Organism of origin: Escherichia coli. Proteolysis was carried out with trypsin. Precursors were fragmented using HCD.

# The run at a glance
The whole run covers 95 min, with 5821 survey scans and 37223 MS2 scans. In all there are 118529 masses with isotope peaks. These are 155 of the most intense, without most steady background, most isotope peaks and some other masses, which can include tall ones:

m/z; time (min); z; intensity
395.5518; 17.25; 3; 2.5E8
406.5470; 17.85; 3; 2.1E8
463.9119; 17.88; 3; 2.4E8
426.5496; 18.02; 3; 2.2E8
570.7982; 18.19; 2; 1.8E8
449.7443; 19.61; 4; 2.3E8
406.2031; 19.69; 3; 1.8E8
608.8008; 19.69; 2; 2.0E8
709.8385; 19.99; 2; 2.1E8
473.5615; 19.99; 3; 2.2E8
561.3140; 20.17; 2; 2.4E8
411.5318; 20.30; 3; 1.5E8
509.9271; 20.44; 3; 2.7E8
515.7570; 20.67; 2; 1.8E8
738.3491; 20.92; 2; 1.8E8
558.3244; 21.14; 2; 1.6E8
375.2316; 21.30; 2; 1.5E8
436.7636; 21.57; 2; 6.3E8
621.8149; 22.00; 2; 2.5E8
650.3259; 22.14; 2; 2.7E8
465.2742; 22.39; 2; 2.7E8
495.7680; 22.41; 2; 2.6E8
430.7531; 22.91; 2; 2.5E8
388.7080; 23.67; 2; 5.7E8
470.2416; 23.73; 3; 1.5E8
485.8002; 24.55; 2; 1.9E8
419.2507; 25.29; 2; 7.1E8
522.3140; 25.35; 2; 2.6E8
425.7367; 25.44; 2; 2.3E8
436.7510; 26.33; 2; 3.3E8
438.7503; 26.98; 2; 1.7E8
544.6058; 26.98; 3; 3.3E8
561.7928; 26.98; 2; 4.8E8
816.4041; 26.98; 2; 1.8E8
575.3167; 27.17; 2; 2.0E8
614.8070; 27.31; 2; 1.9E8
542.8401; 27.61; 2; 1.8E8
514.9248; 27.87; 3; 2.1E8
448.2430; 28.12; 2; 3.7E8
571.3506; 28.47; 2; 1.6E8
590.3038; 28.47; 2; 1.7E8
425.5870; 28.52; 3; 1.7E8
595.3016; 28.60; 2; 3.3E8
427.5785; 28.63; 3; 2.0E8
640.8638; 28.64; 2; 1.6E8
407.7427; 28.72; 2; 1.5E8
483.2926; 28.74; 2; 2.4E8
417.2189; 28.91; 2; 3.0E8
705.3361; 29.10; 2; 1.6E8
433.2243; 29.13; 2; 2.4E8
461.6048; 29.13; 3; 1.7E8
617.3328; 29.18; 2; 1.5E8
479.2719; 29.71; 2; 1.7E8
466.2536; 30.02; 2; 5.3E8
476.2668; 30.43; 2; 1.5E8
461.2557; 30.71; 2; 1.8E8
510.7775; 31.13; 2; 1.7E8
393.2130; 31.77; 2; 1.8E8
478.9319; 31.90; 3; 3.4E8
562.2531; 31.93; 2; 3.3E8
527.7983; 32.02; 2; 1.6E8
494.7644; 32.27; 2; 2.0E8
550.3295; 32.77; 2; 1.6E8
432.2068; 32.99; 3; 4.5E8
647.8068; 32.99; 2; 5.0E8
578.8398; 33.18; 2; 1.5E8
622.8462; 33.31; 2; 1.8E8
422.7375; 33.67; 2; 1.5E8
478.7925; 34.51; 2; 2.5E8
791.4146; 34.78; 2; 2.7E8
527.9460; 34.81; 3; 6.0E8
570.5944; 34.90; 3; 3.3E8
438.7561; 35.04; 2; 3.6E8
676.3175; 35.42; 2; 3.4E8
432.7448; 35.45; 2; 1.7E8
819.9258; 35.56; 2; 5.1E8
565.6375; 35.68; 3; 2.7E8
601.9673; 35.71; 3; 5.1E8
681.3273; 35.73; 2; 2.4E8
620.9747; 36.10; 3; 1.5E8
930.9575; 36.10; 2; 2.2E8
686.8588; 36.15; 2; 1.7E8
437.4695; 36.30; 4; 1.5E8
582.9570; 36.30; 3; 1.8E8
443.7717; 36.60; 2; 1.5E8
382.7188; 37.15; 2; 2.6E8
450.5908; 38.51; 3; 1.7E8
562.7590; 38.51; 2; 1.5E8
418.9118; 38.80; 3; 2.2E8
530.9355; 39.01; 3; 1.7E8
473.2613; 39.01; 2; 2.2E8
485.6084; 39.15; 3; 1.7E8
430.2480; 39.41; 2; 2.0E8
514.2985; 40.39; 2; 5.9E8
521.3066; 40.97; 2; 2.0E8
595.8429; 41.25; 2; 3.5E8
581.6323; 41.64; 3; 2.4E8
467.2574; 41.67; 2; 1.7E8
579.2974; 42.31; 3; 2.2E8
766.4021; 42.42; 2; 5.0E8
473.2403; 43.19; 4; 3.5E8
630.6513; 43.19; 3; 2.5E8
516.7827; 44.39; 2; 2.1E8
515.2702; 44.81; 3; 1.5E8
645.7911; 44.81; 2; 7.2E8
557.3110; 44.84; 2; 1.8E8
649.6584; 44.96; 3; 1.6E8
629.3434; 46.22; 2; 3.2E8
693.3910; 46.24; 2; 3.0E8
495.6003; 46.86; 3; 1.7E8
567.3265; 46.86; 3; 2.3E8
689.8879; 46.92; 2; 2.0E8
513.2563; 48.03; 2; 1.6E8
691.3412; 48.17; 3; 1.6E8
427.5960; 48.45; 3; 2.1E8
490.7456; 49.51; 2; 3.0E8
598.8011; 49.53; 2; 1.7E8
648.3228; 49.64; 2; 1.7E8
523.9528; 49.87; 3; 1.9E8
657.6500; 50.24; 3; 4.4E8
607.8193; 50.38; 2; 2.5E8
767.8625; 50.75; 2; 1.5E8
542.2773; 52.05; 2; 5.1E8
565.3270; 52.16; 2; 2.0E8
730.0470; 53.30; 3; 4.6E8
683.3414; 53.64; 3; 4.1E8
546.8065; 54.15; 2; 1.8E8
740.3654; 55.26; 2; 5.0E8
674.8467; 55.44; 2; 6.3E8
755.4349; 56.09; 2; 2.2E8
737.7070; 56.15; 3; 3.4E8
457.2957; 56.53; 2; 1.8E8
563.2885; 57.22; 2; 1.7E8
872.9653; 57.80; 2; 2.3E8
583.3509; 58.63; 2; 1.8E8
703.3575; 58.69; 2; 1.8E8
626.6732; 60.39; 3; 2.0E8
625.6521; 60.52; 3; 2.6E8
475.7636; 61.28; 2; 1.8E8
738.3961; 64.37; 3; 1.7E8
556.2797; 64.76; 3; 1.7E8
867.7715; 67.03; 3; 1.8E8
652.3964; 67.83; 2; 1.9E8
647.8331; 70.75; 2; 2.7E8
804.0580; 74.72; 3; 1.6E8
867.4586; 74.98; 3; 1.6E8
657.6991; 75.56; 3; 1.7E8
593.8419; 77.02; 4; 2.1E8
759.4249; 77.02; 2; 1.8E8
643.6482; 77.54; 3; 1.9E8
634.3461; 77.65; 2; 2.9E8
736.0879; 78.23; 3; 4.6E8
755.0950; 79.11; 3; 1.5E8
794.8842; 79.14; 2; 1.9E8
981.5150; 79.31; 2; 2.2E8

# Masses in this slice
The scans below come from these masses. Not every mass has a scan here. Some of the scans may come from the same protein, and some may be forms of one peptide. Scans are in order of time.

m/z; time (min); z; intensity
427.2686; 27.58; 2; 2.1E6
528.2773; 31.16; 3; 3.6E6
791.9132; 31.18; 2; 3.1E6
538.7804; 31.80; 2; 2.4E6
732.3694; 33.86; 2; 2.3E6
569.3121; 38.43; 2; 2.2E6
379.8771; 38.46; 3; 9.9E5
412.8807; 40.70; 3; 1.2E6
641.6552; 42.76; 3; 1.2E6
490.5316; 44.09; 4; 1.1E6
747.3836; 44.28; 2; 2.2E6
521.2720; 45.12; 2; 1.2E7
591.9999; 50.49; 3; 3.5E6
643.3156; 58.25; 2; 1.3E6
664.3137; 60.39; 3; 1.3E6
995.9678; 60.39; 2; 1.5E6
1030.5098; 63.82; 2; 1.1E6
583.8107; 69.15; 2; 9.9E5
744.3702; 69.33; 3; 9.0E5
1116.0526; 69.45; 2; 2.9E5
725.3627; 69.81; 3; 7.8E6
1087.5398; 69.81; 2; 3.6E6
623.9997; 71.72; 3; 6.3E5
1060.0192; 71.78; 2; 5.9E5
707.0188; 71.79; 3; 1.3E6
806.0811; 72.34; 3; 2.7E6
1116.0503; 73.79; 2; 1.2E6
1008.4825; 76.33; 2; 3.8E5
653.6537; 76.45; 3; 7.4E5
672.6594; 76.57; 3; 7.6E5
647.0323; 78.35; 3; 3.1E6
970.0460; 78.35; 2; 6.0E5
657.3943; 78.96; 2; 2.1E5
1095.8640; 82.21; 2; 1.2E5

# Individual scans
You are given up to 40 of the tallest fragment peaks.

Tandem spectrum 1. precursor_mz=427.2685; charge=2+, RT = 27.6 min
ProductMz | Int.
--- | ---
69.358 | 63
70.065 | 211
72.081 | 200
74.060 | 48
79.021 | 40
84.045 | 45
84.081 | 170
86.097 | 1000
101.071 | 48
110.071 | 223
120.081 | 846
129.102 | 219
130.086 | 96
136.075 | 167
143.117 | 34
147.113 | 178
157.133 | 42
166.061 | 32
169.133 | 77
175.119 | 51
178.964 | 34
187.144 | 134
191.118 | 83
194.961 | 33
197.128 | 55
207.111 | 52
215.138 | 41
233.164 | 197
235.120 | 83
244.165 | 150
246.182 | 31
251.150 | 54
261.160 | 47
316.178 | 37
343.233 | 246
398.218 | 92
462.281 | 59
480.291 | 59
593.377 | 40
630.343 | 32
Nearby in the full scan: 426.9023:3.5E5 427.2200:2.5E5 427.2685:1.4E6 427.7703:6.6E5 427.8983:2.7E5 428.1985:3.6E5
Possible peptides:
1. LFIHPVK [0.99]
Protein: Uncharacterized protein YcbX (ycbX, P75863)
Explained peaks:
imm P 70.065
imm V 72.081
imm K-NH3 84.081
imm L/I 86.097
imm H 110.071
imm F 120.081
y1-H2O 129.102
y1-NH3 130.086
y1 147.113
PV-CO internal 169.133
PV internal 197.128
a2 233.164
HP internal 235.120
y2 246.182
IH internal 251.150
b2 261.160
y3 343.233
FIH internal 398.218
y4-H2O 462.281
y4 480.291
y5 593.377

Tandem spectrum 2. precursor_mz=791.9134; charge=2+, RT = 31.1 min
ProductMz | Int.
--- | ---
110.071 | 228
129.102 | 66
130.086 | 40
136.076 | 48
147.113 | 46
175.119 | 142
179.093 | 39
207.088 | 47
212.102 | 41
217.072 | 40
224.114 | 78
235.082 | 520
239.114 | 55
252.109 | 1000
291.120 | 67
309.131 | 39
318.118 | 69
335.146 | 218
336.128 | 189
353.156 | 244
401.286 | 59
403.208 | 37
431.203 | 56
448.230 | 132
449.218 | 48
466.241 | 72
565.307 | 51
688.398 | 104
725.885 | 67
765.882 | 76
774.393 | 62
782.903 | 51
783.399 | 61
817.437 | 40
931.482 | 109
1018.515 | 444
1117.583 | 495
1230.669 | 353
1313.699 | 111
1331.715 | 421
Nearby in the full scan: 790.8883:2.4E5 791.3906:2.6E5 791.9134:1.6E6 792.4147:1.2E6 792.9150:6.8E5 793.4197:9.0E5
Possible peptides:
1. NHTIVSNESAEIIR [0.99]
Protein: Glutathionyl-hydroquinone reductase YqjG (yqjG, P42620)
Explained peaks:
imm H 110.071
y1 175.119
a2 224.114
b2-NH3 235.082
HT internal 239.114
b2 252.109
b3-H2O 335.146
b3-NH3 336.128
b3 353.156
y3 401.286
b4-H2O 448.230
b4-NH3 449.218
b4 466.241
b5 565.307
y6 688.398
y13-H2O²⁺ 725.885
p-H2O²⁺ 782.903
p-NH3²⁺ 783.399
y7 817.437
y8 931.482
y9 1018.515
y10 1117.583
y11 1230.669
y12-H2O 1313.699
y12 1331.715

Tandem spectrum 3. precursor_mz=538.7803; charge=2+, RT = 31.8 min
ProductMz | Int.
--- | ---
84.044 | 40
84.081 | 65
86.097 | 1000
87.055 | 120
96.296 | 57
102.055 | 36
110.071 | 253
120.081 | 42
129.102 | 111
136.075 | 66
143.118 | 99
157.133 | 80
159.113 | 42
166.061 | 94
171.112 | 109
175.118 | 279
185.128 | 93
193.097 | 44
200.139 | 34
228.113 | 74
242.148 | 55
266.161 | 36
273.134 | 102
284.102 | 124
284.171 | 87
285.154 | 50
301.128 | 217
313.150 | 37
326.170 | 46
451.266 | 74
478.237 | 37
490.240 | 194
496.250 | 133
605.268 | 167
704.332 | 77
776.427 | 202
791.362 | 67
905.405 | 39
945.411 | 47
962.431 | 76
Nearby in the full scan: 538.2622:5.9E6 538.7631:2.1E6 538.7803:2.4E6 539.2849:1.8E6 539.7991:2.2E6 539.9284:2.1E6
Possible peptides:
1. YHPLDIYR [0.80]
Protein: Uncharacterized Nudix hydrolase NudL (nudL, Q8XCQ2), if the peptide is right
Explained peaks:
imm L/I 86.097
imm H 110.071
imm Y 136.075
y1 175.118
a2 273.134
b2 301.128
PLD internal 326.170
y3 451.266
y6 776.427
Likely interfering peptide: LGNSVDWER (2+), giving b2 171.112, b3 285.154, y3 490.240, y4 605.268, y5 704.332, y8 962.431

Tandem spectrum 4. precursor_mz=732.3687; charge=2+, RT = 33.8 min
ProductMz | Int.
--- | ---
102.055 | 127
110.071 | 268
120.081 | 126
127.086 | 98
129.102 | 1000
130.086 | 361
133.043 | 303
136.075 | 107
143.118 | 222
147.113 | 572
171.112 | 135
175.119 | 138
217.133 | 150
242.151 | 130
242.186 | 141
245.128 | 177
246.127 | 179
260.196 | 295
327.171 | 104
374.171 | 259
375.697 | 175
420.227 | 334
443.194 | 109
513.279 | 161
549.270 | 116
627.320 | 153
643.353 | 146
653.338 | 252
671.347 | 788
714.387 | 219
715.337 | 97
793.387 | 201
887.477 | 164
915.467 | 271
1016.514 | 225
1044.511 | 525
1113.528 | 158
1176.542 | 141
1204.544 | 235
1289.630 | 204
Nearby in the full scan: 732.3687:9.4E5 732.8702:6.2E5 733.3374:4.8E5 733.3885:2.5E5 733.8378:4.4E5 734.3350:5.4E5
Possible peptides:
1. (cam)-RAVEGTPFEC(cam)LK [0.70]
Protein: Large ribosomal subunit protein uL10 (rplJ, P0A7J5), if the peptide is right
Explained peaks:
imm E 102.055
imm F 120.081
y1-H2O 129.102
y1-NH3 130.086
imm C(cam) 133.043
AV-CO internal 143.118
y1 147.113
AV internal 171.112
PF-CO internal 217.133
y2-H2O 242.186
PF internal 245.128
y2 260.196
b6-H2O²⁺ 327.171
PFE internal 374.171
b7-H2O²⁺ 375.697
y3 420.227
b4 513.279
y4 549.270
a6 643.353
b6-H2O 653.338
b6 671.347
y6 793.387
a8 887.477
b8 915.467
a9 1016.514
b9 1044.511
a10 1176.542
b10 1204.544

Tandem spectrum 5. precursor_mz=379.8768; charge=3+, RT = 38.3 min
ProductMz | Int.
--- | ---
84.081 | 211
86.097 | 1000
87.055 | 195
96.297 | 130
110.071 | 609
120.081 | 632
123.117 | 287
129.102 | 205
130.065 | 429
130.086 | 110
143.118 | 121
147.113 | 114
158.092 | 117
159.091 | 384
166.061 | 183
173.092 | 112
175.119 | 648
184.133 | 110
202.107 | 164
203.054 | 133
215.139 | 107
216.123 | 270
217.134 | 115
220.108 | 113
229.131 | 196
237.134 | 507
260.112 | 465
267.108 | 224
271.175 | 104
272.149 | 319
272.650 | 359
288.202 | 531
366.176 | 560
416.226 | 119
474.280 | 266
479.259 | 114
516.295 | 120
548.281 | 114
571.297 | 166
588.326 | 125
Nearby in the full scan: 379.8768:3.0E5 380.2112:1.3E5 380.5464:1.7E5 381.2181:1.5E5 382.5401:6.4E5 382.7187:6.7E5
Possible peptides:
1. VHELANWLR [0.99]
Protein: ATP-dependent RNA helicase SrmB (srmB, P21507)
Explained peaks:
imm L/I 86.097
imm N 87.055
imm H 110.071
y1-NH3 158.092
imm W 159.091
y1 175.119
y3-NH3²⁺ 229.131
b2 237.134
HE internal 267.108
y2-NH3 271.175
y2 288.202
b3 366.176
y3 474.280
b4 479.259
y4-NH3 571.297
y4 588.326

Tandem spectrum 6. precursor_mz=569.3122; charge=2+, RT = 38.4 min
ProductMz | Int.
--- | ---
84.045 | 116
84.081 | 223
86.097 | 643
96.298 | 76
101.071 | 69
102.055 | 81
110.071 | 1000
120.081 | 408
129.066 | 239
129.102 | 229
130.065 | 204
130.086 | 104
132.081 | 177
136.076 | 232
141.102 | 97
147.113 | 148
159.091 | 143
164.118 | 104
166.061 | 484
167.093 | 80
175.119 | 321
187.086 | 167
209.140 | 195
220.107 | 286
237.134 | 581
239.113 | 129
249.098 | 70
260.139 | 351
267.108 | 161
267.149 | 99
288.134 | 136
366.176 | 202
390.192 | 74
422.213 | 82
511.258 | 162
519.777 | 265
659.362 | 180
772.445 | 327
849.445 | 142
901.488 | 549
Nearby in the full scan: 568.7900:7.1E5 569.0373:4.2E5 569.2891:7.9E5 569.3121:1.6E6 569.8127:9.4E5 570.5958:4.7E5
Same neutral mass as scan 5, at another charge and at about the same time. Shared peaks include scan 5's b2, b3 and y1.
Possible peptides:
1. VHELANWLR [0.99]
Protein: ATP-dependent RNA helicase SrmB (srmB, P21507)
Explained peaks:
imm E-H2O 84.045
imm L/I 86.097
imm E 102.055
imm H 110.071
imm W 159.091
y1 175.119
a2 209.140
b2 237.134
HE-CO internal 239.113
HE-H2O internal 249.098
HE internal 267.108
b3 366.176
y8²⁺ 519.777
y5 659.362
y6 772.445
y7 901.488

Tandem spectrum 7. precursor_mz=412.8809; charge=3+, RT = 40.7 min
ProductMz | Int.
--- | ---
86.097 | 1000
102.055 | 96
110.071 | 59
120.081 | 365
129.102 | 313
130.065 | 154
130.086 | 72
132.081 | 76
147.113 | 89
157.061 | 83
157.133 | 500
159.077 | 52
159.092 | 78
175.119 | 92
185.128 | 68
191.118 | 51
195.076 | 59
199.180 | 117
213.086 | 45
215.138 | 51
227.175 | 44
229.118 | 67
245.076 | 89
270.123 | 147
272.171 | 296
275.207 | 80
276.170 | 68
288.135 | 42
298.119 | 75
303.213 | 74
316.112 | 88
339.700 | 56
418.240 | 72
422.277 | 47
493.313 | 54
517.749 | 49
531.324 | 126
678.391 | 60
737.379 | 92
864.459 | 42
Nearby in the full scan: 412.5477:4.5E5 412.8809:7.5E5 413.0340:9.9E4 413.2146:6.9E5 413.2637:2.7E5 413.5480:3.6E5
Possible peptides:
1. AIEWDEAFKK [0.99]
Protein: Asparagine synthetase B [glutamine-hydrolyzing] (asnB, P22106)
Explained peaks:
imm L/I 86.097
imm E 102.055
imm F 120.081
y1-H2O 129.102
y1-NH3 130.086
y1 147.113
a2 157.133
imm W 159.092
b2 185.128
DE internal 245.076
y2 275.207
FK internal 276.170
DEA internal 316.112
y3 422.277
y4 493.313
y8-H2O²⁺ 517.749
y6 737.379

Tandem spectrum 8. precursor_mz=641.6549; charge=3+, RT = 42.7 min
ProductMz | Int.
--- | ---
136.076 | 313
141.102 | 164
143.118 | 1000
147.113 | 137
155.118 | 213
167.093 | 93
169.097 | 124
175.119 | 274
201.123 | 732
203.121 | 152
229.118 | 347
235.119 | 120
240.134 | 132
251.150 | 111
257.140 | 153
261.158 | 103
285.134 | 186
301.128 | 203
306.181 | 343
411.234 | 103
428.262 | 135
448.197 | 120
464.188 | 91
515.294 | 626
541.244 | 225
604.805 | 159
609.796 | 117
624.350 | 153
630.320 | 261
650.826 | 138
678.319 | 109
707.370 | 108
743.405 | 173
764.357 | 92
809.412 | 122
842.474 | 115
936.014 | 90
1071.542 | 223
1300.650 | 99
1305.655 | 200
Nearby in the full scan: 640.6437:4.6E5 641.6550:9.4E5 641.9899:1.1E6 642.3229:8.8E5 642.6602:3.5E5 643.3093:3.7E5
Possible peptides:
1. (cam)-LYHFPHGGDVIDSPGVR [0.45]
2. LYH(cam)FPHGGDVIDSPGVR [0.25]
The fragments leave the site open.
Protein: Small ribosomal subunit biogenesis GTPase RsgA (rsgA, Q8XDP1), if the peptide is right
Explained peaks (first sequence):
imm Y 136.076
a1 143.118
y1 175.119
ID-CO internal 201.123
ID internal 229.118
PH internal 235.119
HF-CO internal 257.140
HF internal 285.134
YH internal 301.128
a2 306.181
y4-NH3 411.234
y4 428.262
YHF internal 448.197
PHGGD internal 464.188
y5 515.294
b9²⁺ 541.244
y12²⁺ 604.805
y6 630.320
y7 743.405
y8 842.474
y11 1071.542
y13 1305.655

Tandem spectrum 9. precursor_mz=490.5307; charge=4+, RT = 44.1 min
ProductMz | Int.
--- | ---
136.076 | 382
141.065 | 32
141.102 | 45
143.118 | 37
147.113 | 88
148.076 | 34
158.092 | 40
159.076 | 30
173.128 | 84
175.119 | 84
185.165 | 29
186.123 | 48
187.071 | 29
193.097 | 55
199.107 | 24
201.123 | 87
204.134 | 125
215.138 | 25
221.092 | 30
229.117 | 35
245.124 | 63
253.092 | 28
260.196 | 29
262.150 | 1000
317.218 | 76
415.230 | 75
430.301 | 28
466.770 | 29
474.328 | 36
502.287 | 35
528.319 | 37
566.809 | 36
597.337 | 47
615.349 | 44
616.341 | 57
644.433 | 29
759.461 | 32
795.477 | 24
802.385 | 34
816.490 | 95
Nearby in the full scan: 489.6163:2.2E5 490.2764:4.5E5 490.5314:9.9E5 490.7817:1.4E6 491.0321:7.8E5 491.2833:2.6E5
Possible peptides:
1. (cam)-KGTAISLVEAHDHLLLGK [0.65]
2. K(cam)GTAISLVEAHDHLLLGK [0.05]
The fragments leave the site open.
Protein: ATP-dependent RNA helicase SrmB (srmB, P21507), if the peptide is right
Explained peaks (first sequence):
y1 147.113
b1 186.123
y2 204.134
y3 317.218
b4 415.230
y4 430.301
y8²⁺ 466.770
y9²⁺ 502.287
b5 528.319
y10²⁺ 566.809
b6-H2O 597.337
b6 615.349
y11²⁺ 616.341
y7 795.477

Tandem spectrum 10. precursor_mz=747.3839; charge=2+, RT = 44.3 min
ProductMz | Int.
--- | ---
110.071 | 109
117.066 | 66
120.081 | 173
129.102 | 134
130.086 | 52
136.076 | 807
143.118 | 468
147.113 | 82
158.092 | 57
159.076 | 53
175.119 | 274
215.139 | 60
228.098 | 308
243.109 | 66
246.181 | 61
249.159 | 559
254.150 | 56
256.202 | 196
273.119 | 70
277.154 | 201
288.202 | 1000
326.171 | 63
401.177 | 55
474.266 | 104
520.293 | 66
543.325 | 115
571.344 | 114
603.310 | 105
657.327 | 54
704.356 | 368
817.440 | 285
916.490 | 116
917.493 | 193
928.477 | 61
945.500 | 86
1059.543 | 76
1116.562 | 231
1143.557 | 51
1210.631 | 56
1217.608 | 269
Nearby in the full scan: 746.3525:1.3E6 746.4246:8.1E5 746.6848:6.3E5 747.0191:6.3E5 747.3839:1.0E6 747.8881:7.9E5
Possible peptides:
1. YLTGNQLTEADIR [0.99]
Protein: Glutathionyl-hydroquinone reductase YqjG (yqjG, P42620)
Explained peaks:
imm Y 136.076
y1-NH3 158.092
TG internal 159.076
y1 175.119
LT internal 215.139
NQ internal 243.109
a2 249.159
TGN internal 273.119
b2 277.154
y2 288.202
TGNQ internal 401.177
y4 474.266
y5 603.310
y6 704.356
y7 817.440
y8-NH3 928.477
y8 945.500
y9 1059.543
y10 1116.562
y11 1217.608

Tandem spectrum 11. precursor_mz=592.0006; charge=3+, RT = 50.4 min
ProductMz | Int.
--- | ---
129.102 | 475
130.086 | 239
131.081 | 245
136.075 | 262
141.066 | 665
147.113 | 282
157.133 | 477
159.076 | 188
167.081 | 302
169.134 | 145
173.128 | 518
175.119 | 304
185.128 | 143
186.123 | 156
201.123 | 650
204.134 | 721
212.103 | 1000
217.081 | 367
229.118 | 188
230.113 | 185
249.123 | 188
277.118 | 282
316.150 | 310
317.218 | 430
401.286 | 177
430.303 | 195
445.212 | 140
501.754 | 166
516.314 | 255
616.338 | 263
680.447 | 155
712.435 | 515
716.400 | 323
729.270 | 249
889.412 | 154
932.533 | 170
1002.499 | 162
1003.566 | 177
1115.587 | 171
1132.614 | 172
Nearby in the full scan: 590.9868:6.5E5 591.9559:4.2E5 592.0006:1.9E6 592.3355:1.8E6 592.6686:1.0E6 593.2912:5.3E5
Possible peptides:
1. GTAISLVEAHDHLLLGK [0.99]
Protein: ATP-dependent RNA helicase SrmB (srmB, P21507)
Explained peaks:
y1-H2O 129.102
y1-NH3 130.086
a2 131.081
b2-H2O 141.066
y1 147.113
AI-CO internal 157.133
b2 159.076
IS-CO internal 173.128
AI internal 185.128
y2-H2O 186.123
IS internal 201.123
y2 204.134
b3-H2O 212.103
VE internal 229.118
b3 230.113
y3 317.218
y4 430.303
y11²⁺ 616.338
y6 680.447
y13²⁺ 716.400
y8 932.533
y9 1003.566
y10-NH3 1115.587
y10 1132.614

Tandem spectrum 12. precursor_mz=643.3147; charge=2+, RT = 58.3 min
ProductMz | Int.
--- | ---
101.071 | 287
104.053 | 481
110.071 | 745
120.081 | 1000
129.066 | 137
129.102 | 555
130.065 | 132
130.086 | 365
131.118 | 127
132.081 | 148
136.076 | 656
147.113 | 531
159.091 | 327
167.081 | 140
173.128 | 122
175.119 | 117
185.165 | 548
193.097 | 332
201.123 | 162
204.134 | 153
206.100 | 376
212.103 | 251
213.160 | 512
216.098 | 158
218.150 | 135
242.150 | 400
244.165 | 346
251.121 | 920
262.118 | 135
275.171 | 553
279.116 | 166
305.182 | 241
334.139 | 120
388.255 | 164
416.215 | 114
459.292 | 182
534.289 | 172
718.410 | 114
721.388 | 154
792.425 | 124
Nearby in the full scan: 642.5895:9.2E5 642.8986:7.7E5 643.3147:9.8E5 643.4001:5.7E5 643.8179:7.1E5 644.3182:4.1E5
Possible peptides:
1. MFNTAFDALGAK [0.99]
Protein: Glutathionyl-hydroquinone reductase YqjG (yqjG, P42620)
Explained peaks:
imm M 104.053
imm F 120.081
y1-H2O 129.102
y1-NH3 130.086
y1 147.113
y2-NH3 201.123
y2 218.150
ALG internal 242.150
a2 251.121
y3 275.171
b2 279.116
AFD internal 334.139
y4 388.255
y5 459.292
y7 721.388
y8 792.425

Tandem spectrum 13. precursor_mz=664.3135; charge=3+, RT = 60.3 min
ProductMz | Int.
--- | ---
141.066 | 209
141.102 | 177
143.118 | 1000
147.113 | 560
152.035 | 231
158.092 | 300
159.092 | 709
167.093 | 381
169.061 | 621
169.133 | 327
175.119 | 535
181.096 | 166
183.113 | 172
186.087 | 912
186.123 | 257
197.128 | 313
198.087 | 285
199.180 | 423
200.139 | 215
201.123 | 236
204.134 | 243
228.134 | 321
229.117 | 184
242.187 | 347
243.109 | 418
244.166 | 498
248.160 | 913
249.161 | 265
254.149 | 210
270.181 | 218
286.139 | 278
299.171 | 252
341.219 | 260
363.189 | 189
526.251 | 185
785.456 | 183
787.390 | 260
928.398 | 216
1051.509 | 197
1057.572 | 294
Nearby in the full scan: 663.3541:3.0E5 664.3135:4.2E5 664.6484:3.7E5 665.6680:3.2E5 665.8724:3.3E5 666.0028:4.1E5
Possible peptides:
1. GQLIDGVWH(cam)DTWYDTK [0.35]
Protein: Glutathionyl-hydroquinone reductase YqjG (yqjG, P42620), if the peptide is right
Explained peaks:
y1 147.113
a2 158.092
imm W 159.092
b2-NH3 169.061
b2 186.087
y2 248.160
IDG internal 286.139
b3 299.171
y3 363.189
y4 526.251
y7 928.398

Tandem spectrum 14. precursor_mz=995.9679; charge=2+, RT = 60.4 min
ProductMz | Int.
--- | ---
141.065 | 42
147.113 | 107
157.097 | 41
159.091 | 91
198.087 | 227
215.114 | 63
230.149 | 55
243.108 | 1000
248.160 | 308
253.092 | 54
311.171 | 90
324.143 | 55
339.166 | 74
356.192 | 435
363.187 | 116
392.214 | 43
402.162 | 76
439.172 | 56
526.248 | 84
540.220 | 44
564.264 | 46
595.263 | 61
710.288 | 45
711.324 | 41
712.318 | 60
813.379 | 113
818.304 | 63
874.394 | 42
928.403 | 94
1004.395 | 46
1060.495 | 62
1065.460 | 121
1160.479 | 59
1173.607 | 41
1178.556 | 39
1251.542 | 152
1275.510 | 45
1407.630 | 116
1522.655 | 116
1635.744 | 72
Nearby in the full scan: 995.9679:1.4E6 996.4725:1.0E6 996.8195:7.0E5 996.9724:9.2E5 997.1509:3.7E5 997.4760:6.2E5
Possible peptides:
1. (cam)-GQLIDGVWHDTWYDTK [0.75]
Protein: Glutathionyl-hydroquinone reductase YqjG (yqjG, P42620), if the peptide is right
Explained peaks:
y1 147.113
GV internal 157.097
imm W 159.091
a2 215.114
y2-H2O 230.149
b2 243.108
y2 248.160
HD internal 253.092
WH internal 324.143
b3-NH3 339.166
b3 356.192
y3 363.187
WHD internal 439.172
y4 526.248
WHDT internal 540.220
y6 813.379
y7 928.403
y8 1065.460
b10 1178.556
y9 1251.542
y11 1407.630
y12 1522.655
y13 1635.744

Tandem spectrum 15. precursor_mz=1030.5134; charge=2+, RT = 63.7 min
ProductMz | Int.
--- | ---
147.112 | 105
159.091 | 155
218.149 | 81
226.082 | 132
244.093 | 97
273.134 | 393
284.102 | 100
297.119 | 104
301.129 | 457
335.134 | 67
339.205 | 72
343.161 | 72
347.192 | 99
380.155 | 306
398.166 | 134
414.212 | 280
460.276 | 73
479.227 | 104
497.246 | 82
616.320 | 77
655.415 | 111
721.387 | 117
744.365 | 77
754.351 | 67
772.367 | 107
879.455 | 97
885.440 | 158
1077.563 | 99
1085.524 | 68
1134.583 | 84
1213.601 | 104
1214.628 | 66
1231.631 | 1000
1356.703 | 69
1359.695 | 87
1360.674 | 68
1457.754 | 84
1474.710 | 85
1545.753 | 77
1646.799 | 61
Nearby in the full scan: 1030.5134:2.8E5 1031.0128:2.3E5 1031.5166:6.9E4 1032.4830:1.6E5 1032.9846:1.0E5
Possible peptides:
1. NWLTADGAPGPTGTGGFIAEK [0.99]
Protein: Glutathionyl-hydroquinone reductase YqjG (yqjG, P42620)
Explained peaks:
y1 147.112
imm W 159.091
ADG internal 244.093
a2 273.134
b2-NH3 284.102
b2 301.129
y3 347.192
b3 414.212
y4 460.276
b4-H2O 497.246
y13²⁺ 616.320
y7 721.387
y9 879.455
y11 1077.563
y12 1134.583
y13 1231.631
y15 1359.695
y16 1474.710
y17 1545.753
y18 1646.799

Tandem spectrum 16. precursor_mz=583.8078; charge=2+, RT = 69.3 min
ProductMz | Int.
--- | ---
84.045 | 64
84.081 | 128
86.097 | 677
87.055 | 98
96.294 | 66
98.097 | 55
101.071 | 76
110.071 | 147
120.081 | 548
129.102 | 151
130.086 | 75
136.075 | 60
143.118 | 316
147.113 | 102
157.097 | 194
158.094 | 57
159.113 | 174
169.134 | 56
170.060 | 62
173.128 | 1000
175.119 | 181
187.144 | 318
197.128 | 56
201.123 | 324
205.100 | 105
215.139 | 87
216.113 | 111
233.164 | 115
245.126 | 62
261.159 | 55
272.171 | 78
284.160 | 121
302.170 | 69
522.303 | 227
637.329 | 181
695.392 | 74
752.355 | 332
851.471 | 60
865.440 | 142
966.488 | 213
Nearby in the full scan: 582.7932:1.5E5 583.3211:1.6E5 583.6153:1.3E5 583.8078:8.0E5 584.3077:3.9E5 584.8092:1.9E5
Possible peptides:
1. SLTLDDFLSR [0.99]
Protein: Uncharacterized Nudix hydrolase NudL (nudL, Q8XCQ2)
Explained peaks:
imm L/I 86.097
imm F 120.081
y1-NH3 158.094
a2 173.128
y1 175.119
LT-CO internal 187.144
LT-H2O internal 197.128
b2 201.123
LT internal 215.139
FL-CO internal 233.164
y2-NH3 245.126
FL internal 261.159
b3-H2O 284.160
b3 302.170
y4 522.303
y5 637.329
y6 752.355
y7 865.440
y8 966.488

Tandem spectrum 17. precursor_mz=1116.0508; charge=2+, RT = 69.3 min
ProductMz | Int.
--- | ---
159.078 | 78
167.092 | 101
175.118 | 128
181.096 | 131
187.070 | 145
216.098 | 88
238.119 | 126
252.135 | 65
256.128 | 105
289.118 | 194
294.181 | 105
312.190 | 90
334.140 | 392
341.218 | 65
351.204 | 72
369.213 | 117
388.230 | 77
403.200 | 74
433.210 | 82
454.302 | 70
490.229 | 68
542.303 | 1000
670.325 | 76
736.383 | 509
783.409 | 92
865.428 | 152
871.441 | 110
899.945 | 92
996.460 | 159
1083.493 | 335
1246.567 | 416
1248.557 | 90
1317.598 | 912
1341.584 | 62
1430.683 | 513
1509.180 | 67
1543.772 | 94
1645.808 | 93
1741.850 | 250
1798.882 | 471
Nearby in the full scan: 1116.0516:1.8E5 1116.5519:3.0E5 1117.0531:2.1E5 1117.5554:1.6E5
Possible peptides:
1. DAFVGPTLIAYSMEH(cam)PGAAAR [0.90]
Protein: Large ribosomal subunit protein uL10 (rplJ, P0A7J5)
Explained peaks:
a2 159.078
y1 175.118
b2 187.070
GPT-H2O internal 238.119
GPT internal 256.128
PTL-H2O internal 294.181
PTL internal 312.190
b3 334.140
GPTL internal 369.213
y4 388.230
b4 433.210
b5 490.229
y6 542.303
b7-H2O 670.325
y7 736.383
b8-H2O 783.409
y8 865.428
y16²⁺ 871.441
y17²⁺ 899.945
y9 996.460
y10 1083.493
y11 1246.567
y12 1317.598
y13 1430.683
y14 1543.772
y16 1741.850
y17 1798.882

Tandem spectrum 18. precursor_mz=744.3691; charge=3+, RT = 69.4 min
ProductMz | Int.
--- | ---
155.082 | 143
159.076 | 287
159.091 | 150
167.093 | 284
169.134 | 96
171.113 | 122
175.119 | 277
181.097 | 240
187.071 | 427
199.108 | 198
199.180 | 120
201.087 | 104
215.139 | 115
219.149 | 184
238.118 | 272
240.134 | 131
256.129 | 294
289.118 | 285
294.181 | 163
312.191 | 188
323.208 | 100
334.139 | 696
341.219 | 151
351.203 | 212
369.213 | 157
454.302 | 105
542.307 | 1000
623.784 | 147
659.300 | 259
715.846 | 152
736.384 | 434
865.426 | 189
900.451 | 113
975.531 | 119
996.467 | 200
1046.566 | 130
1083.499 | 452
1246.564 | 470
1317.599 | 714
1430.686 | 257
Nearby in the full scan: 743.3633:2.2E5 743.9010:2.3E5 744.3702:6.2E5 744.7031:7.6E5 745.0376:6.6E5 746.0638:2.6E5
The same neutral mass as scan 17, in a different charge state and at about the same time. Recurring here: that scan's y6, y7, y8, y9, y10, y11, y12 and y13.
Possible peptides:
1. DAFVGPTLIAYSMEH(cam)PGAAAR [0.90]
Protein: Large ribosomal subunit protein uL10 (rplJ, P0A7J5)
Explained peaks:
GP internal 155.082
a2 159.076
PT-CO internal 171.113
y1 175.119
PT-H2O internal 181.097
b2 187.071
PT internal 199.108
TL internal 215.139
GPT-H2O internal 238.118
GPT internal 256.129
PTL-H2O internal 294.181
PTL internal 312.191
b3 334.139
GPTL internal 369.213
y6 542.307
y11²⁺ 623.784
y12²⁺ 659.300
y13²⁺ 715.846
y7 736.384
y8 865.426
y9 996.467
y10 1083.499
y11 1246.564
y12 1317.599
y13 1430.686

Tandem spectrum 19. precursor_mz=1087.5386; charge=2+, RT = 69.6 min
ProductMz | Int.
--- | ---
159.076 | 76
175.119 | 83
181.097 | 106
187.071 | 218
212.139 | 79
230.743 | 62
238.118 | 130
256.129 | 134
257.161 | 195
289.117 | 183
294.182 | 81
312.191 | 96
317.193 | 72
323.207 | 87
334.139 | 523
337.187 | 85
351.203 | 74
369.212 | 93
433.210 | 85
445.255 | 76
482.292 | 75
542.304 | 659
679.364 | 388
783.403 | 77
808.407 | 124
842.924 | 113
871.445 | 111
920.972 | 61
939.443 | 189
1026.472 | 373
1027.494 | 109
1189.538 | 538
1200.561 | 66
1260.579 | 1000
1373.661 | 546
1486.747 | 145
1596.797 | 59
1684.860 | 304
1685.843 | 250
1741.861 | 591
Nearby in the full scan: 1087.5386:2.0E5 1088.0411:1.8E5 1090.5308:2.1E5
Against scan 18, this peptide measures about 57.02 Da lighter. The peaks in common include that scan's b2, b3, y1 and y6. Moved by the same mass: that scan's y7 to 679.364, y8 to 808.407, y9 to 939.443, y10 to 1026.472, y11 to 1189.538.
Possible peptides:
1. DAFVGPTLIAYSMEHPGAAAR [0.99]
Protein: Large ribosomal subunit protein uL10 (rplJ, P0A7J5)
Explained peaks:
a2 159.076
y1 175.119
b2 187.071
GPT-H2O internal 238.118
GPT internal 256.129
PTL-H2O internal 294.182
PTL internal 312.191
y3 317.193
b3 334.139
GPTL internal 369.212
b4 433.210
y5 445.255
y6 542.304
y7 679.364
b8-H2O 783.403
y8 808.407
y16²⁺ 842.924
y17²⁺ 871.445
y18²⁺ 920.972
y9 939.443
y10 1026.472
y11 1189.538
y12 1260.579
y13 1373.661
y14 1486.747
y16 1684.860
y17 1741.861

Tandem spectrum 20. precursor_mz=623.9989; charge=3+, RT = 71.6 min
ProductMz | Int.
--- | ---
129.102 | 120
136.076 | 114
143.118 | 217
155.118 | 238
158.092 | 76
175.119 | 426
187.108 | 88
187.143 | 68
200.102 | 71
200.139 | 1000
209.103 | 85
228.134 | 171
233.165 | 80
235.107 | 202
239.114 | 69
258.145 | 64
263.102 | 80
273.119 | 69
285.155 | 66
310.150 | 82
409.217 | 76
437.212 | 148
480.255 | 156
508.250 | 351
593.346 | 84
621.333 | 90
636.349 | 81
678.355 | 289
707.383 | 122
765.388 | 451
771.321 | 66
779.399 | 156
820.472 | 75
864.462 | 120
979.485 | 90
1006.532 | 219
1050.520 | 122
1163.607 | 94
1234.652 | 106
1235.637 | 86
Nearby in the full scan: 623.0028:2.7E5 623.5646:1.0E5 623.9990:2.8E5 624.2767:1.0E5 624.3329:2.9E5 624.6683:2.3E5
Possible peptides:
1. (cam)-GIGLTHALADVSGLAFDR [0.70]
Protein: Uncharacterized protein YcbX (ycbX, P75863), if the peptide is right
Explained peaks:
y1-NH3 158.092
y1 175.119
VS internal 187.108
a2 200.139
HA internal 209.103
b2 228.134
FD-CO internal 235.107
TH internal 239.114
SGL internal 258.145
FD internal 263.102
y2-NH3 273.119
b3 285.155
THA internal 310.150
GLTH internal 409.217
y3 437.212
y4 508.250
y5 621.333
b6 636.349
y6 678.355
b7 707.383
y7 765.388
b8 820.472
y8 864.462
y9 979.485
b10 1006.532
y10 1050.520
y11 1163.607
y12 1234.652

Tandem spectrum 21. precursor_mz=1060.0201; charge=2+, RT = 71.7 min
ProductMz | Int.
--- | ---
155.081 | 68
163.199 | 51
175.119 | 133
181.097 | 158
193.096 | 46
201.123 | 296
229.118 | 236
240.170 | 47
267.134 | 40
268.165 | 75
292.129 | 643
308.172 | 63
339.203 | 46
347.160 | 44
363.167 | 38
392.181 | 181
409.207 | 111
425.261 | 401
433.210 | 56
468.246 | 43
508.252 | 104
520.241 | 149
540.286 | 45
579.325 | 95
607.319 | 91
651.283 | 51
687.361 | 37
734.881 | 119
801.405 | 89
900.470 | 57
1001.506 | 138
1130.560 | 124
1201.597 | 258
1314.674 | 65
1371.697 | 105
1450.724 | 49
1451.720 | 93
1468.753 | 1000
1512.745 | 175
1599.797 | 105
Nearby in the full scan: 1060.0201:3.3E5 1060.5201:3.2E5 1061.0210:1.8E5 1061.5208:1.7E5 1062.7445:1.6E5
Possible peptides:
1. DIYQMPGIAETVNFDHIR [0.99]
Protein: Glutathionyl-hydroquinone reductase YqjG (yqjG, P42620)
Explained peaks:
PG internal 155.081
y1 175.119
a2 201.123
b2 229.118
PGI internal 268.165
YQ internal 292.129
PGIA internal 339.203
b3 392.181
y3 425.261
PGIAE internal 468.246
b4 520.241
y4 540.286
b5 651.283
y5 687.361
y13²⁺ 734.881
y6 801.405
y7 900.470
y8 1001.506
y9 1130.560
y10 1201.597
y11 1314.674
y12 1371.697
y13-H2O 1450.724
y13-NH3 1451.720
y13 1468.753
y14 1599.797

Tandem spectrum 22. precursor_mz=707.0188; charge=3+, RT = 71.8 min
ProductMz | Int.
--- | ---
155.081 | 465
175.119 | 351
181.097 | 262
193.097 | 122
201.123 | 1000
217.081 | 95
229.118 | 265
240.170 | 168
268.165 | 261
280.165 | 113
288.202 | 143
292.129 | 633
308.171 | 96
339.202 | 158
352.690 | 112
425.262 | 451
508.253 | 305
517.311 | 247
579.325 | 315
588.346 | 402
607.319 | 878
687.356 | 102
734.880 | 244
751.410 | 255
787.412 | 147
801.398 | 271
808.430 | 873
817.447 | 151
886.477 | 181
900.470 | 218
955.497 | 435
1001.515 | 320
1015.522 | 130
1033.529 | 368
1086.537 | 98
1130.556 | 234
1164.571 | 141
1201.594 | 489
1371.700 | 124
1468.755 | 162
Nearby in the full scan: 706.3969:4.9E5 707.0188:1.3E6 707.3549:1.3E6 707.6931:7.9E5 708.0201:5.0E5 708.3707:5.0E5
Same neutral mass as scan 21, at another charge and at about the same time. Shared peaks include that scan's y6, y7, y8, y9, y10, y12, y13 and y13²⁺.
Possible peptides:
1. DIYQMPGIAETVNFDHIR [0.90]
Protein: Glutathionyl-hydroquinone reductase YqjG (yqjG, P42620)
Explained peaks:
y1 175.119
a2 201.123
b2 229.118
PGI internal 268.165
y2 288.202
PGIA internal 339.202
y3 425.262
y5 687.356
y13²⁺ 734.880
y6 801.398
y7 900.470
y8 1001.515
y9 1130.556
y10 1201.594
y12 1371.700
y13 1468.755

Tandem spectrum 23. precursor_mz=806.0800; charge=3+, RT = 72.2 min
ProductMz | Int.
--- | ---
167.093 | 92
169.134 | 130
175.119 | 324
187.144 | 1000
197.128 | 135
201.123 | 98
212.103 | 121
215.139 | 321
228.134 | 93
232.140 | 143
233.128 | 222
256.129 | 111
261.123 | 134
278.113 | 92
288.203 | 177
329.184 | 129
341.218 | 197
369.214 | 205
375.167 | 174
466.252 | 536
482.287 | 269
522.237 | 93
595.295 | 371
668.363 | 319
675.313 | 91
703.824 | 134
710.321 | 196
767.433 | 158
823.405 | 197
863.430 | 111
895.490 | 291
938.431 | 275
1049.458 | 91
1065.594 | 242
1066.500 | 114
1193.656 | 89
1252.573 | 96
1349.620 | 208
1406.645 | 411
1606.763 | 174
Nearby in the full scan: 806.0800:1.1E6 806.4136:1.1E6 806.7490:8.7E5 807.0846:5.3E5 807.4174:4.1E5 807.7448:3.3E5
Possible peptides:
1. TINPTGIISIGPWQDLDEPHGR [0.99]
Protein: Glutathionyl-hydroquinone reductase YqjG (yqjG, P42620)
Explained peaks:
y1 175.119
a2 187.144
b2-H2O 197.128
IS internal 201.123
NP internal 212.103
b2 215.139
IN internal 228.134
y2 232.140
PTG internal 256.129
b3 329.184
PTGI internal 369.214
y4 466.252
y5 595.295
y11²⁺ 675.313
y12²⁺ 703.824
y6 710.321
y7 823.405
y8 938.431
y9-NH3 1049.458
y9 1066.500
y10 1252.573
y11 1349.620
y12 1406.645
y14 1606.763

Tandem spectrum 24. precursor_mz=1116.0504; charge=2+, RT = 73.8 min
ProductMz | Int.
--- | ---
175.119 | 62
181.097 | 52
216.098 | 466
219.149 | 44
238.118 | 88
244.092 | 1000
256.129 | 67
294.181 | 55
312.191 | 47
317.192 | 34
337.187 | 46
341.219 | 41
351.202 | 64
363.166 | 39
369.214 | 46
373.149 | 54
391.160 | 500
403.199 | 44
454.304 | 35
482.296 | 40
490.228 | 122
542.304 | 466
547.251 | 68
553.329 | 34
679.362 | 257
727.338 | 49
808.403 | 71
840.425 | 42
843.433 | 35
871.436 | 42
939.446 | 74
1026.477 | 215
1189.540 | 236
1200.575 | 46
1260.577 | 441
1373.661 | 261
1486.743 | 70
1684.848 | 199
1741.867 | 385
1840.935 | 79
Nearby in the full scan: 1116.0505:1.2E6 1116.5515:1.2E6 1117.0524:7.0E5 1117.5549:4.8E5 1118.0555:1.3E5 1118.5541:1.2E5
Against scan 19, this peptide measures about 57.02 Da heavier. Recurring here: scan 19's y10, y11, y12, y13, y14, y16, y17 and y17²⁺. Shifted by that mass: scan 19's b2 to 244.092, b3 to 391.160, b4 to 490.228.
Possible peptides:
1. (cam)-DAFVGPTLIAYSMEHPGAAAR [0.65]
2. D(cam)AFVGPTLIAYSMEHPGAAAR [0.05]
The fragments leave the site open.
Protein: Large ribosomal subunit protein uL10 (rplJ, P0A7J5), if the peptide is right
Explained peaks (first sequence):
y1 175.119
a2 216.098
GPT-H2O internal 238.118
b2 244.092
GPT internal 256.129
PTL-H2O internal 294.181
PTL internal 312.191
y3 317.192
a3 363.166
GPTL internal 369.214
b3-H2O 373.149
b3 391.160
b4 490.228
y6 542.304
b5 547.251
y7 679.362
b7-H2O 727.338
y8 808.403
b8-H2O 840.425
y17²⁺ 871.436
y9 939.446
y10 1026.477
y11 1189.540
y12 1260.577
y13 1373.661
y14 1486.743
y16 1684.848
y17 1741.867
y18 1840.935

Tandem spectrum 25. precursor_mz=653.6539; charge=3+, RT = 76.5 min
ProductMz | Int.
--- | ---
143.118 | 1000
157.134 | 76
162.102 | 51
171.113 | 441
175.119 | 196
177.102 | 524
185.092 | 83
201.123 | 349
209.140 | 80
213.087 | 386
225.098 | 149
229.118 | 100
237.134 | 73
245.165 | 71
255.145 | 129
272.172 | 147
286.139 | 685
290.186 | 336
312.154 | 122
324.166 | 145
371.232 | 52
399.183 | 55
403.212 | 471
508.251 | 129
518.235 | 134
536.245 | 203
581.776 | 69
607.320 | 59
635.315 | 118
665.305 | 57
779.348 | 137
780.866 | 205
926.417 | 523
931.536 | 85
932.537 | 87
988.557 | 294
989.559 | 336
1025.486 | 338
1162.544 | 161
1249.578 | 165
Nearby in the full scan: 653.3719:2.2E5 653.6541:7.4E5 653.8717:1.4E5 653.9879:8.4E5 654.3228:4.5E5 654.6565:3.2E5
Possible peptides:
1. GIDIPDVSHVFNFDMPR [0.99]
Protein: ATP-dependent RNA helicase SrmB (srmB, P21507)
Explained peaks:
a2 143.118
b2 171.113
y1 175.119
PD-CO internal 185.092
ID-CO internal 201.123
HV-CO internal 209.140
PD internal 213.087
SH internal 225.098
ID internal 229.118
HV internal 237.134
y2-NH3 255.145
y2 272.172
b3 286.139
PDV internal 312.154
VSH internal 324.166
y3 403.212
VFNF internal 508.251
y4 518.235
PDVSH internal 536.245
y9²⁺ 581.776
PDVSHV internal 635.315
y5 665.305
y6 779.348
y13²⁺ 780.866
y7 926.417
y8 1025.486
y9 1162.544
y10 1249.578

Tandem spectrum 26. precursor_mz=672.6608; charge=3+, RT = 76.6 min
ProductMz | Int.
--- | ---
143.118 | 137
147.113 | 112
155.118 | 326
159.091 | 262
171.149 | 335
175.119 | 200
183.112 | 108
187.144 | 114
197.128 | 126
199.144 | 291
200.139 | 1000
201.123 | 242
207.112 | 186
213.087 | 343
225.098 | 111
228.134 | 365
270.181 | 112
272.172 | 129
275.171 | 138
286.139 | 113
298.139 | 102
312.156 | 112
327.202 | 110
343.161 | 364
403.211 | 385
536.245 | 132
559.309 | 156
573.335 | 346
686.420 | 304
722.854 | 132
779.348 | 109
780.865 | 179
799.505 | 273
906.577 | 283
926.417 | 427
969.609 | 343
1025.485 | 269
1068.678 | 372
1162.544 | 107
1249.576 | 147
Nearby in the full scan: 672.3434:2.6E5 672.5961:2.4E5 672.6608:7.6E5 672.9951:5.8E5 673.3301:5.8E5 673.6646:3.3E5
Compared with scan 25, this peptide measures about 57.02 Da heavier. Shared peaks include scan 25's y2, y3, y6, y7, y8, y9, y10 and y13²⁺. Moved by the same mass: that scan's b2 to 228.134, b3 to 343.161.
Possible peptides:
1. (cam)-GIDIPDVSHVFNFDMPR [0.70]
Protein: ATP-dependent RNA helicase SrmB (srmB, P21507), if the peptide is right
Explained peaks:
y1 175.119
a2 200.139
b2 228.134
y2 272.172
PDV internal 312.156
b3 343.161
y3 403.211
PDVSH internal 536.245
y6 779.348
y13²⁺ 780.865
y7 926.417
y8 1025.485
y9 1162.544
y10 1249.576

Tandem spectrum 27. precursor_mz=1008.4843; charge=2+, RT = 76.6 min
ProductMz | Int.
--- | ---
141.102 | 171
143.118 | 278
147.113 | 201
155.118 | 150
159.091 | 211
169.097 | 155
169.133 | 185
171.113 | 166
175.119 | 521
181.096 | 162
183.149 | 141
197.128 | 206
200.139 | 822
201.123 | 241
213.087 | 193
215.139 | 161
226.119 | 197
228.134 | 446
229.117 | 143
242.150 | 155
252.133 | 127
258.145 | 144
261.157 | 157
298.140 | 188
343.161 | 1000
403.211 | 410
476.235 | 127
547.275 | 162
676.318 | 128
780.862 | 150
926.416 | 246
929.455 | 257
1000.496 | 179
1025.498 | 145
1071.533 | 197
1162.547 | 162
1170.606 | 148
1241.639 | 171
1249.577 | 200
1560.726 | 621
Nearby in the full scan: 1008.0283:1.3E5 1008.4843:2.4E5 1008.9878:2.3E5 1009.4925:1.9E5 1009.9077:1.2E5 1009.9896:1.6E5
Relative to scan 25, the neutral mass is about 57.01 Da heavier. Recurring here: scan 25's y1, y3, y7, y9, y10 and y13²⁺. Shifted by that mass: scan 25's b2 to 228.134, b3 to 343.161.
Possible peptides:
1. (cam)-GIDIPDVSHVFNFDMPR [0.70]
Protein: ATP-dependent RNA helicase SrmB (srmB, P21507), if the peptide is right
Explained peaks:
y1 175.119
a2 200.139
ID-CO internal 201.123
PD internal 213.087
b2 228.134
ID internal 229.117
b3 343.161
y3 403.211
y13²⁺ 780.862
y7 926.416
y9 1162.547
y10 1249.577
y13 1560.726

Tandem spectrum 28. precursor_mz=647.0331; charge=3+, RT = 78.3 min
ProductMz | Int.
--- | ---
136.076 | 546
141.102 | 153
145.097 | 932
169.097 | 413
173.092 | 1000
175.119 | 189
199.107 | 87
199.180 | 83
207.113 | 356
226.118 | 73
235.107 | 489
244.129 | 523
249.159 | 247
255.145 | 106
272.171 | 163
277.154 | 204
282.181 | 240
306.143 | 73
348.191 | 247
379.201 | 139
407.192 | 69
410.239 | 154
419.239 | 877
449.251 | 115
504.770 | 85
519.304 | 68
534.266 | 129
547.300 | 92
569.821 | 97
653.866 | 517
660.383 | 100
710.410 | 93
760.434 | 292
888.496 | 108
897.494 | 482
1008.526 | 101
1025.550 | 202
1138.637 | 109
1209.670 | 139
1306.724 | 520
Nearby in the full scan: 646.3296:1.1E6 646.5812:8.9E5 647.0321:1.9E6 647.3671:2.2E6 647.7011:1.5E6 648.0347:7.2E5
Possible peptides:
1. TAAYLLPALQHLLDFPR [0.99]
Protein: ATP-dependent RNA helicase SrmB (srmB, P21507)
Explained peaks:
imm Y 136.076
PA-CO internal 141.102
a2 145.097
PA internal 169.097
b2 173.092
y1 175.119
AY-CO internal 207.113
b3-H2O 226.118
AY internal 235.107
b3 244.129
YL-CO internal 249.159
y2-NH3 255.145
y2 272.171
YL internal 277.154
LPA internal 282.181
AAY internal 306.143
AYL internal 348.191
b4 407.192
PALQ internal 410.239
y3 419.239
y7²⁺ 449.251
y8-NH3²⁺ 504.770
y4 534.266
PALQH internal 547.300
y9²⁺ 569.821
y11²⁺ 653.866
PALQHL internal 660.383
y12²⁺ 710.410
y6 760.434
y7 897.494
y8-NH3 1008.526
y8 1025.550
y9 1138.637
y10 1209.670
y11 1306.724

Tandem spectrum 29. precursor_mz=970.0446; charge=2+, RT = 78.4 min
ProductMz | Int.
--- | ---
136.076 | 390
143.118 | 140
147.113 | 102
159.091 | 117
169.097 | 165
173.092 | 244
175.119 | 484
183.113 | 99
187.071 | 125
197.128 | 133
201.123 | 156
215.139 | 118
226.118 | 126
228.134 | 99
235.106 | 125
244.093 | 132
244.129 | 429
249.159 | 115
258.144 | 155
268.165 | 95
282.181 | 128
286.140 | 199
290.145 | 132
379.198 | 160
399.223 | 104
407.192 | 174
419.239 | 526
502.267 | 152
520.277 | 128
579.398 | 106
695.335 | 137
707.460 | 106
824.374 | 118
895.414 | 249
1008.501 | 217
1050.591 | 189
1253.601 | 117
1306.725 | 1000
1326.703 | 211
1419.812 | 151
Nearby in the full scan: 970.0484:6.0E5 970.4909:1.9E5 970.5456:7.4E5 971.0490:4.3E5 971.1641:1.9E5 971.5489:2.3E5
The same neutral mass as scan 28, at another charge and at about the same time. The peaks in common include scan 28's b2, b3, b4, y1, y3 and y11.
Possible peptides:
1. TAAYLLPALQHLLDFPR [0.90]
Protein: ATP-dependent RNA helicase SrmB (srmB, P21507)
Explained peaks:
imm Y 136.076
PA internal 169.097
b2 173.092
y1 175.119
b3-H2O 226.118
AY internal 235.106
b3 244.129
LPA internal 282.181
a4 379.198
b4 407.192
y3 419.239
b5-H2O 502.267
b5 520.277
y11 1306.725
y12 1419.812

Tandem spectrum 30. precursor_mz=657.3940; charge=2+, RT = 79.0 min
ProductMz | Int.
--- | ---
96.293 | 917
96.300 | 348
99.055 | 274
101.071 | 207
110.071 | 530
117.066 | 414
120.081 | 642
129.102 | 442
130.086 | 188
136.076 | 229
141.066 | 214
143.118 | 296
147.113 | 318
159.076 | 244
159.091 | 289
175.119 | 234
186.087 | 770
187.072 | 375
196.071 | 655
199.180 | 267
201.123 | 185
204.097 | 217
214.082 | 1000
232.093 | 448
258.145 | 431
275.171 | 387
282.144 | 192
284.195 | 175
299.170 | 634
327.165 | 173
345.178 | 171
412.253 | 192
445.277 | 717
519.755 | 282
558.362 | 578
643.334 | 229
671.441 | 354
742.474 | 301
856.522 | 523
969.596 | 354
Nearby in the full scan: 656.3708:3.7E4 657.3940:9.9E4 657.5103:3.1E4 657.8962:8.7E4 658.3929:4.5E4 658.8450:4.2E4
Possible peptides:
1. (cam)-SSLLNALLGLQK [0.70]
Protein: Small ribosomal subunit biogenesis GTPase RsgA (rsgA, Q8XDP1), if the peptide is right
Explained peaks:
imm Q 101.071
a1 117.066
y1-H2O 129.102
y1-NH3 130.086
y1 147.113
NA internal 186.087
SL internal 201.123
a2 204.097
b2-H2O 214.082
b2 232.093
y2-NH3 258.145
y2 275.171
LLG internal 284.195
LNA internal 299.170
b3-H2O 327.165
b3 345.178
LLNA internal 412.253
y4 445.277
y5 558.362
b6 643.334
y6 671.441
y7 742.474
y8 856.522
y9 969.596

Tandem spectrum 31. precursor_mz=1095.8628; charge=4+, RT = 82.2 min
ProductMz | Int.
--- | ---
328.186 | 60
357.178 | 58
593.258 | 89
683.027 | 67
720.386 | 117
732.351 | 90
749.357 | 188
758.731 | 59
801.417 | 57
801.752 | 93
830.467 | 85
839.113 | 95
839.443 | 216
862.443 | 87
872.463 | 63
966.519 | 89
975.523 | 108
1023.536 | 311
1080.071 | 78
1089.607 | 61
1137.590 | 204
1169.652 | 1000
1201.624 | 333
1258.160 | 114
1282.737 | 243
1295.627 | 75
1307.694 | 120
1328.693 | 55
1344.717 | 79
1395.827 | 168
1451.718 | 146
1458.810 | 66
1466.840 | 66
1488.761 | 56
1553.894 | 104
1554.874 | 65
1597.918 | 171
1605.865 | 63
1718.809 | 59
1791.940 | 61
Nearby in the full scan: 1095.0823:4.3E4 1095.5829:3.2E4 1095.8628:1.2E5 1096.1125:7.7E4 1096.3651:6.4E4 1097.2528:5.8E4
Possible peptides:
1. TSVLTRPDFYDGVKPIAANIDQIVIVSAILPELSLNIIDR picked at isotope +1 [0.90]
Protein: Small ribosomal subunit biogenesis GTPase RsgA (rsgA, Q8XDP1)
Explained peaks:
IDQ internal 357.178
b20³⁺ 720.386
b21³⁺ 758.731
b22³⁺ 801.417
b22³⁺ 13C 801.752
y7 830.467
b23³⁺ 839.113
b23³⁺ 13C 839.443
b18²⁺ 966.519
b19²⁺ 1023.536
b20²⁺ 1080.071
b21²⁺ 1137.590
y10 1169.652
b22²⁺ 1201.624
b23²⁺ 1258.160
y11 1282.737
b11 1295.627
b24²⁺ 1307.694
y12 1395.827
b13 1451.718
y13 1466.840
y14 1553.894

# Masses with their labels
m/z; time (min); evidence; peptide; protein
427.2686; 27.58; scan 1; LFIHPVK; ycbX
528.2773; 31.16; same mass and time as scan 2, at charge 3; NHTIVSNESAEIIR; yqjG
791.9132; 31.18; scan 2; NHTIVSNESAEIIR; yqjG
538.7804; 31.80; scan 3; YHPLDIYR (uncertain); nudL, if the peptide is right
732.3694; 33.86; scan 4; (cam)-RAVEGTPFEC(cam)LK (uncertain); rplJ, if the peptide is right
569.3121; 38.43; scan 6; VHELANWLR; srmB
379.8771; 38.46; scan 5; VHELANWLR; srmB
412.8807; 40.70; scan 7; AIEWDEAFKK; asnB
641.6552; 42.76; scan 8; (cam)-LYHFPHGGDVIDSPGVR (only a guess); rsgA, if the peptide is right
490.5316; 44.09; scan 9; (cam)-KGTAISLVEAHDHLLLGK (uncertain); srmB, if the peptide is right
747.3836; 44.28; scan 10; YLTGNQLTEADIR; yqjG
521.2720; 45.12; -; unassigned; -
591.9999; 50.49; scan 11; GTAISLVEAHDHLLLGK; srmB
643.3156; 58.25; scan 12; MFNTAFDALGAK; yqjG
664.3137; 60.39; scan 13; GQLIDGVWH(cam)DTWYDTK (only a guess); yqjG, if the peptide is right
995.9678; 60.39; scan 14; (cam)-GQLIDGVWHDTWYDTK (uncertain); yqjG, if the peptide is right
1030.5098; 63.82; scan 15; NWLTADGAPGPTGTGGFIAEK; yqjG
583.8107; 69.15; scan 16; SLTLDDFLSR; nudL
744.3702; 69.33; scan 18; DAFVGPTLIAYSMEH(cam)PGAAAR; rplJ
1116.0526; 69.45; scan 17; DAFVGPTLIAYSMEH(cam)PGAAAR; rplJ
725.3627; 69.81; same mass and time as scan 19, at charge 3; DAFVGPTLIAYSMEHPGAAAR; rplJ
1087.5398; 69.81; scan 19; DAFVGPTLIAYSMEHPGAAAR; rplJ
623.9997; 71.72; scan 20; (cam)-GIGLTHALADVSGLAFDR (uncertain); ycbX, if the peptide is right
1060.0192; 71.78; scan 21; DIYQMPGIAETVNFDHIR; yqjG
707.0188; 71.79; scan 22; DIYQMPGIAETVNFDHIR; yqjG
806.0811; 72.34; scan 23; TINPTGIISIGPWQDLDEPHGR; yqjG
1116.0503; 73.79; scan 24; (cam)-DAFVGPTLIAYSMEHPGAAAR (uncertain); rplJ, if the peptide is right
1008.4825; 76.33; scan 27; (cam)-GIDIPDVSHVFNFDMPR (uncertain); srmB, if the peptide is right
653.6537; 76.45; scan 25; GIDIPDVSHVFNFDMPR; srmB
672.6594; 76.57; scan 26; (cam)-GIDIPDVSHVFNFDMPR (uncertain); srmB, if the peptide is right
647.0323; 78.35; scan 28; TAAYLLPALQHLLDFPR; srmB
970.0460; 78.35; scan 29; TAAYLLPALQHLLDFPR; srmB
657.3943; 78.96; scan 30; (cam)-SSLLNALLGLQK (uncertain); rsgA, if the peptide is right
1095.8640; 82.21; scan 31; TSVLTRPDFYDGVKPIAANIDQIVIVSAILPELSLNIIDR picked at isotope +1; rsgA

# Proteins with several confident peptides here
- Scans 2, 10, 12, 15, 21, 22 and 23: 6 peptides of Glutathionyl-hydroquinone reductase YqjG (yqjG, P42620). These scans cover residues 32-52, 141-166, 229-241, 276-293 and 302-323 of its 328 residues. Scans 13 and 14 may belong here too.
- Scans 5, 6, 11, 25, 28 and 29: 4 peptides of ATP-dependent RNA helicase SrmB (srmB, P21507). These scans cover residues 55-71, 261-269, 311-327 and 346-362 of its 444 residues. Scans 9, 26 and 27 may belong here too.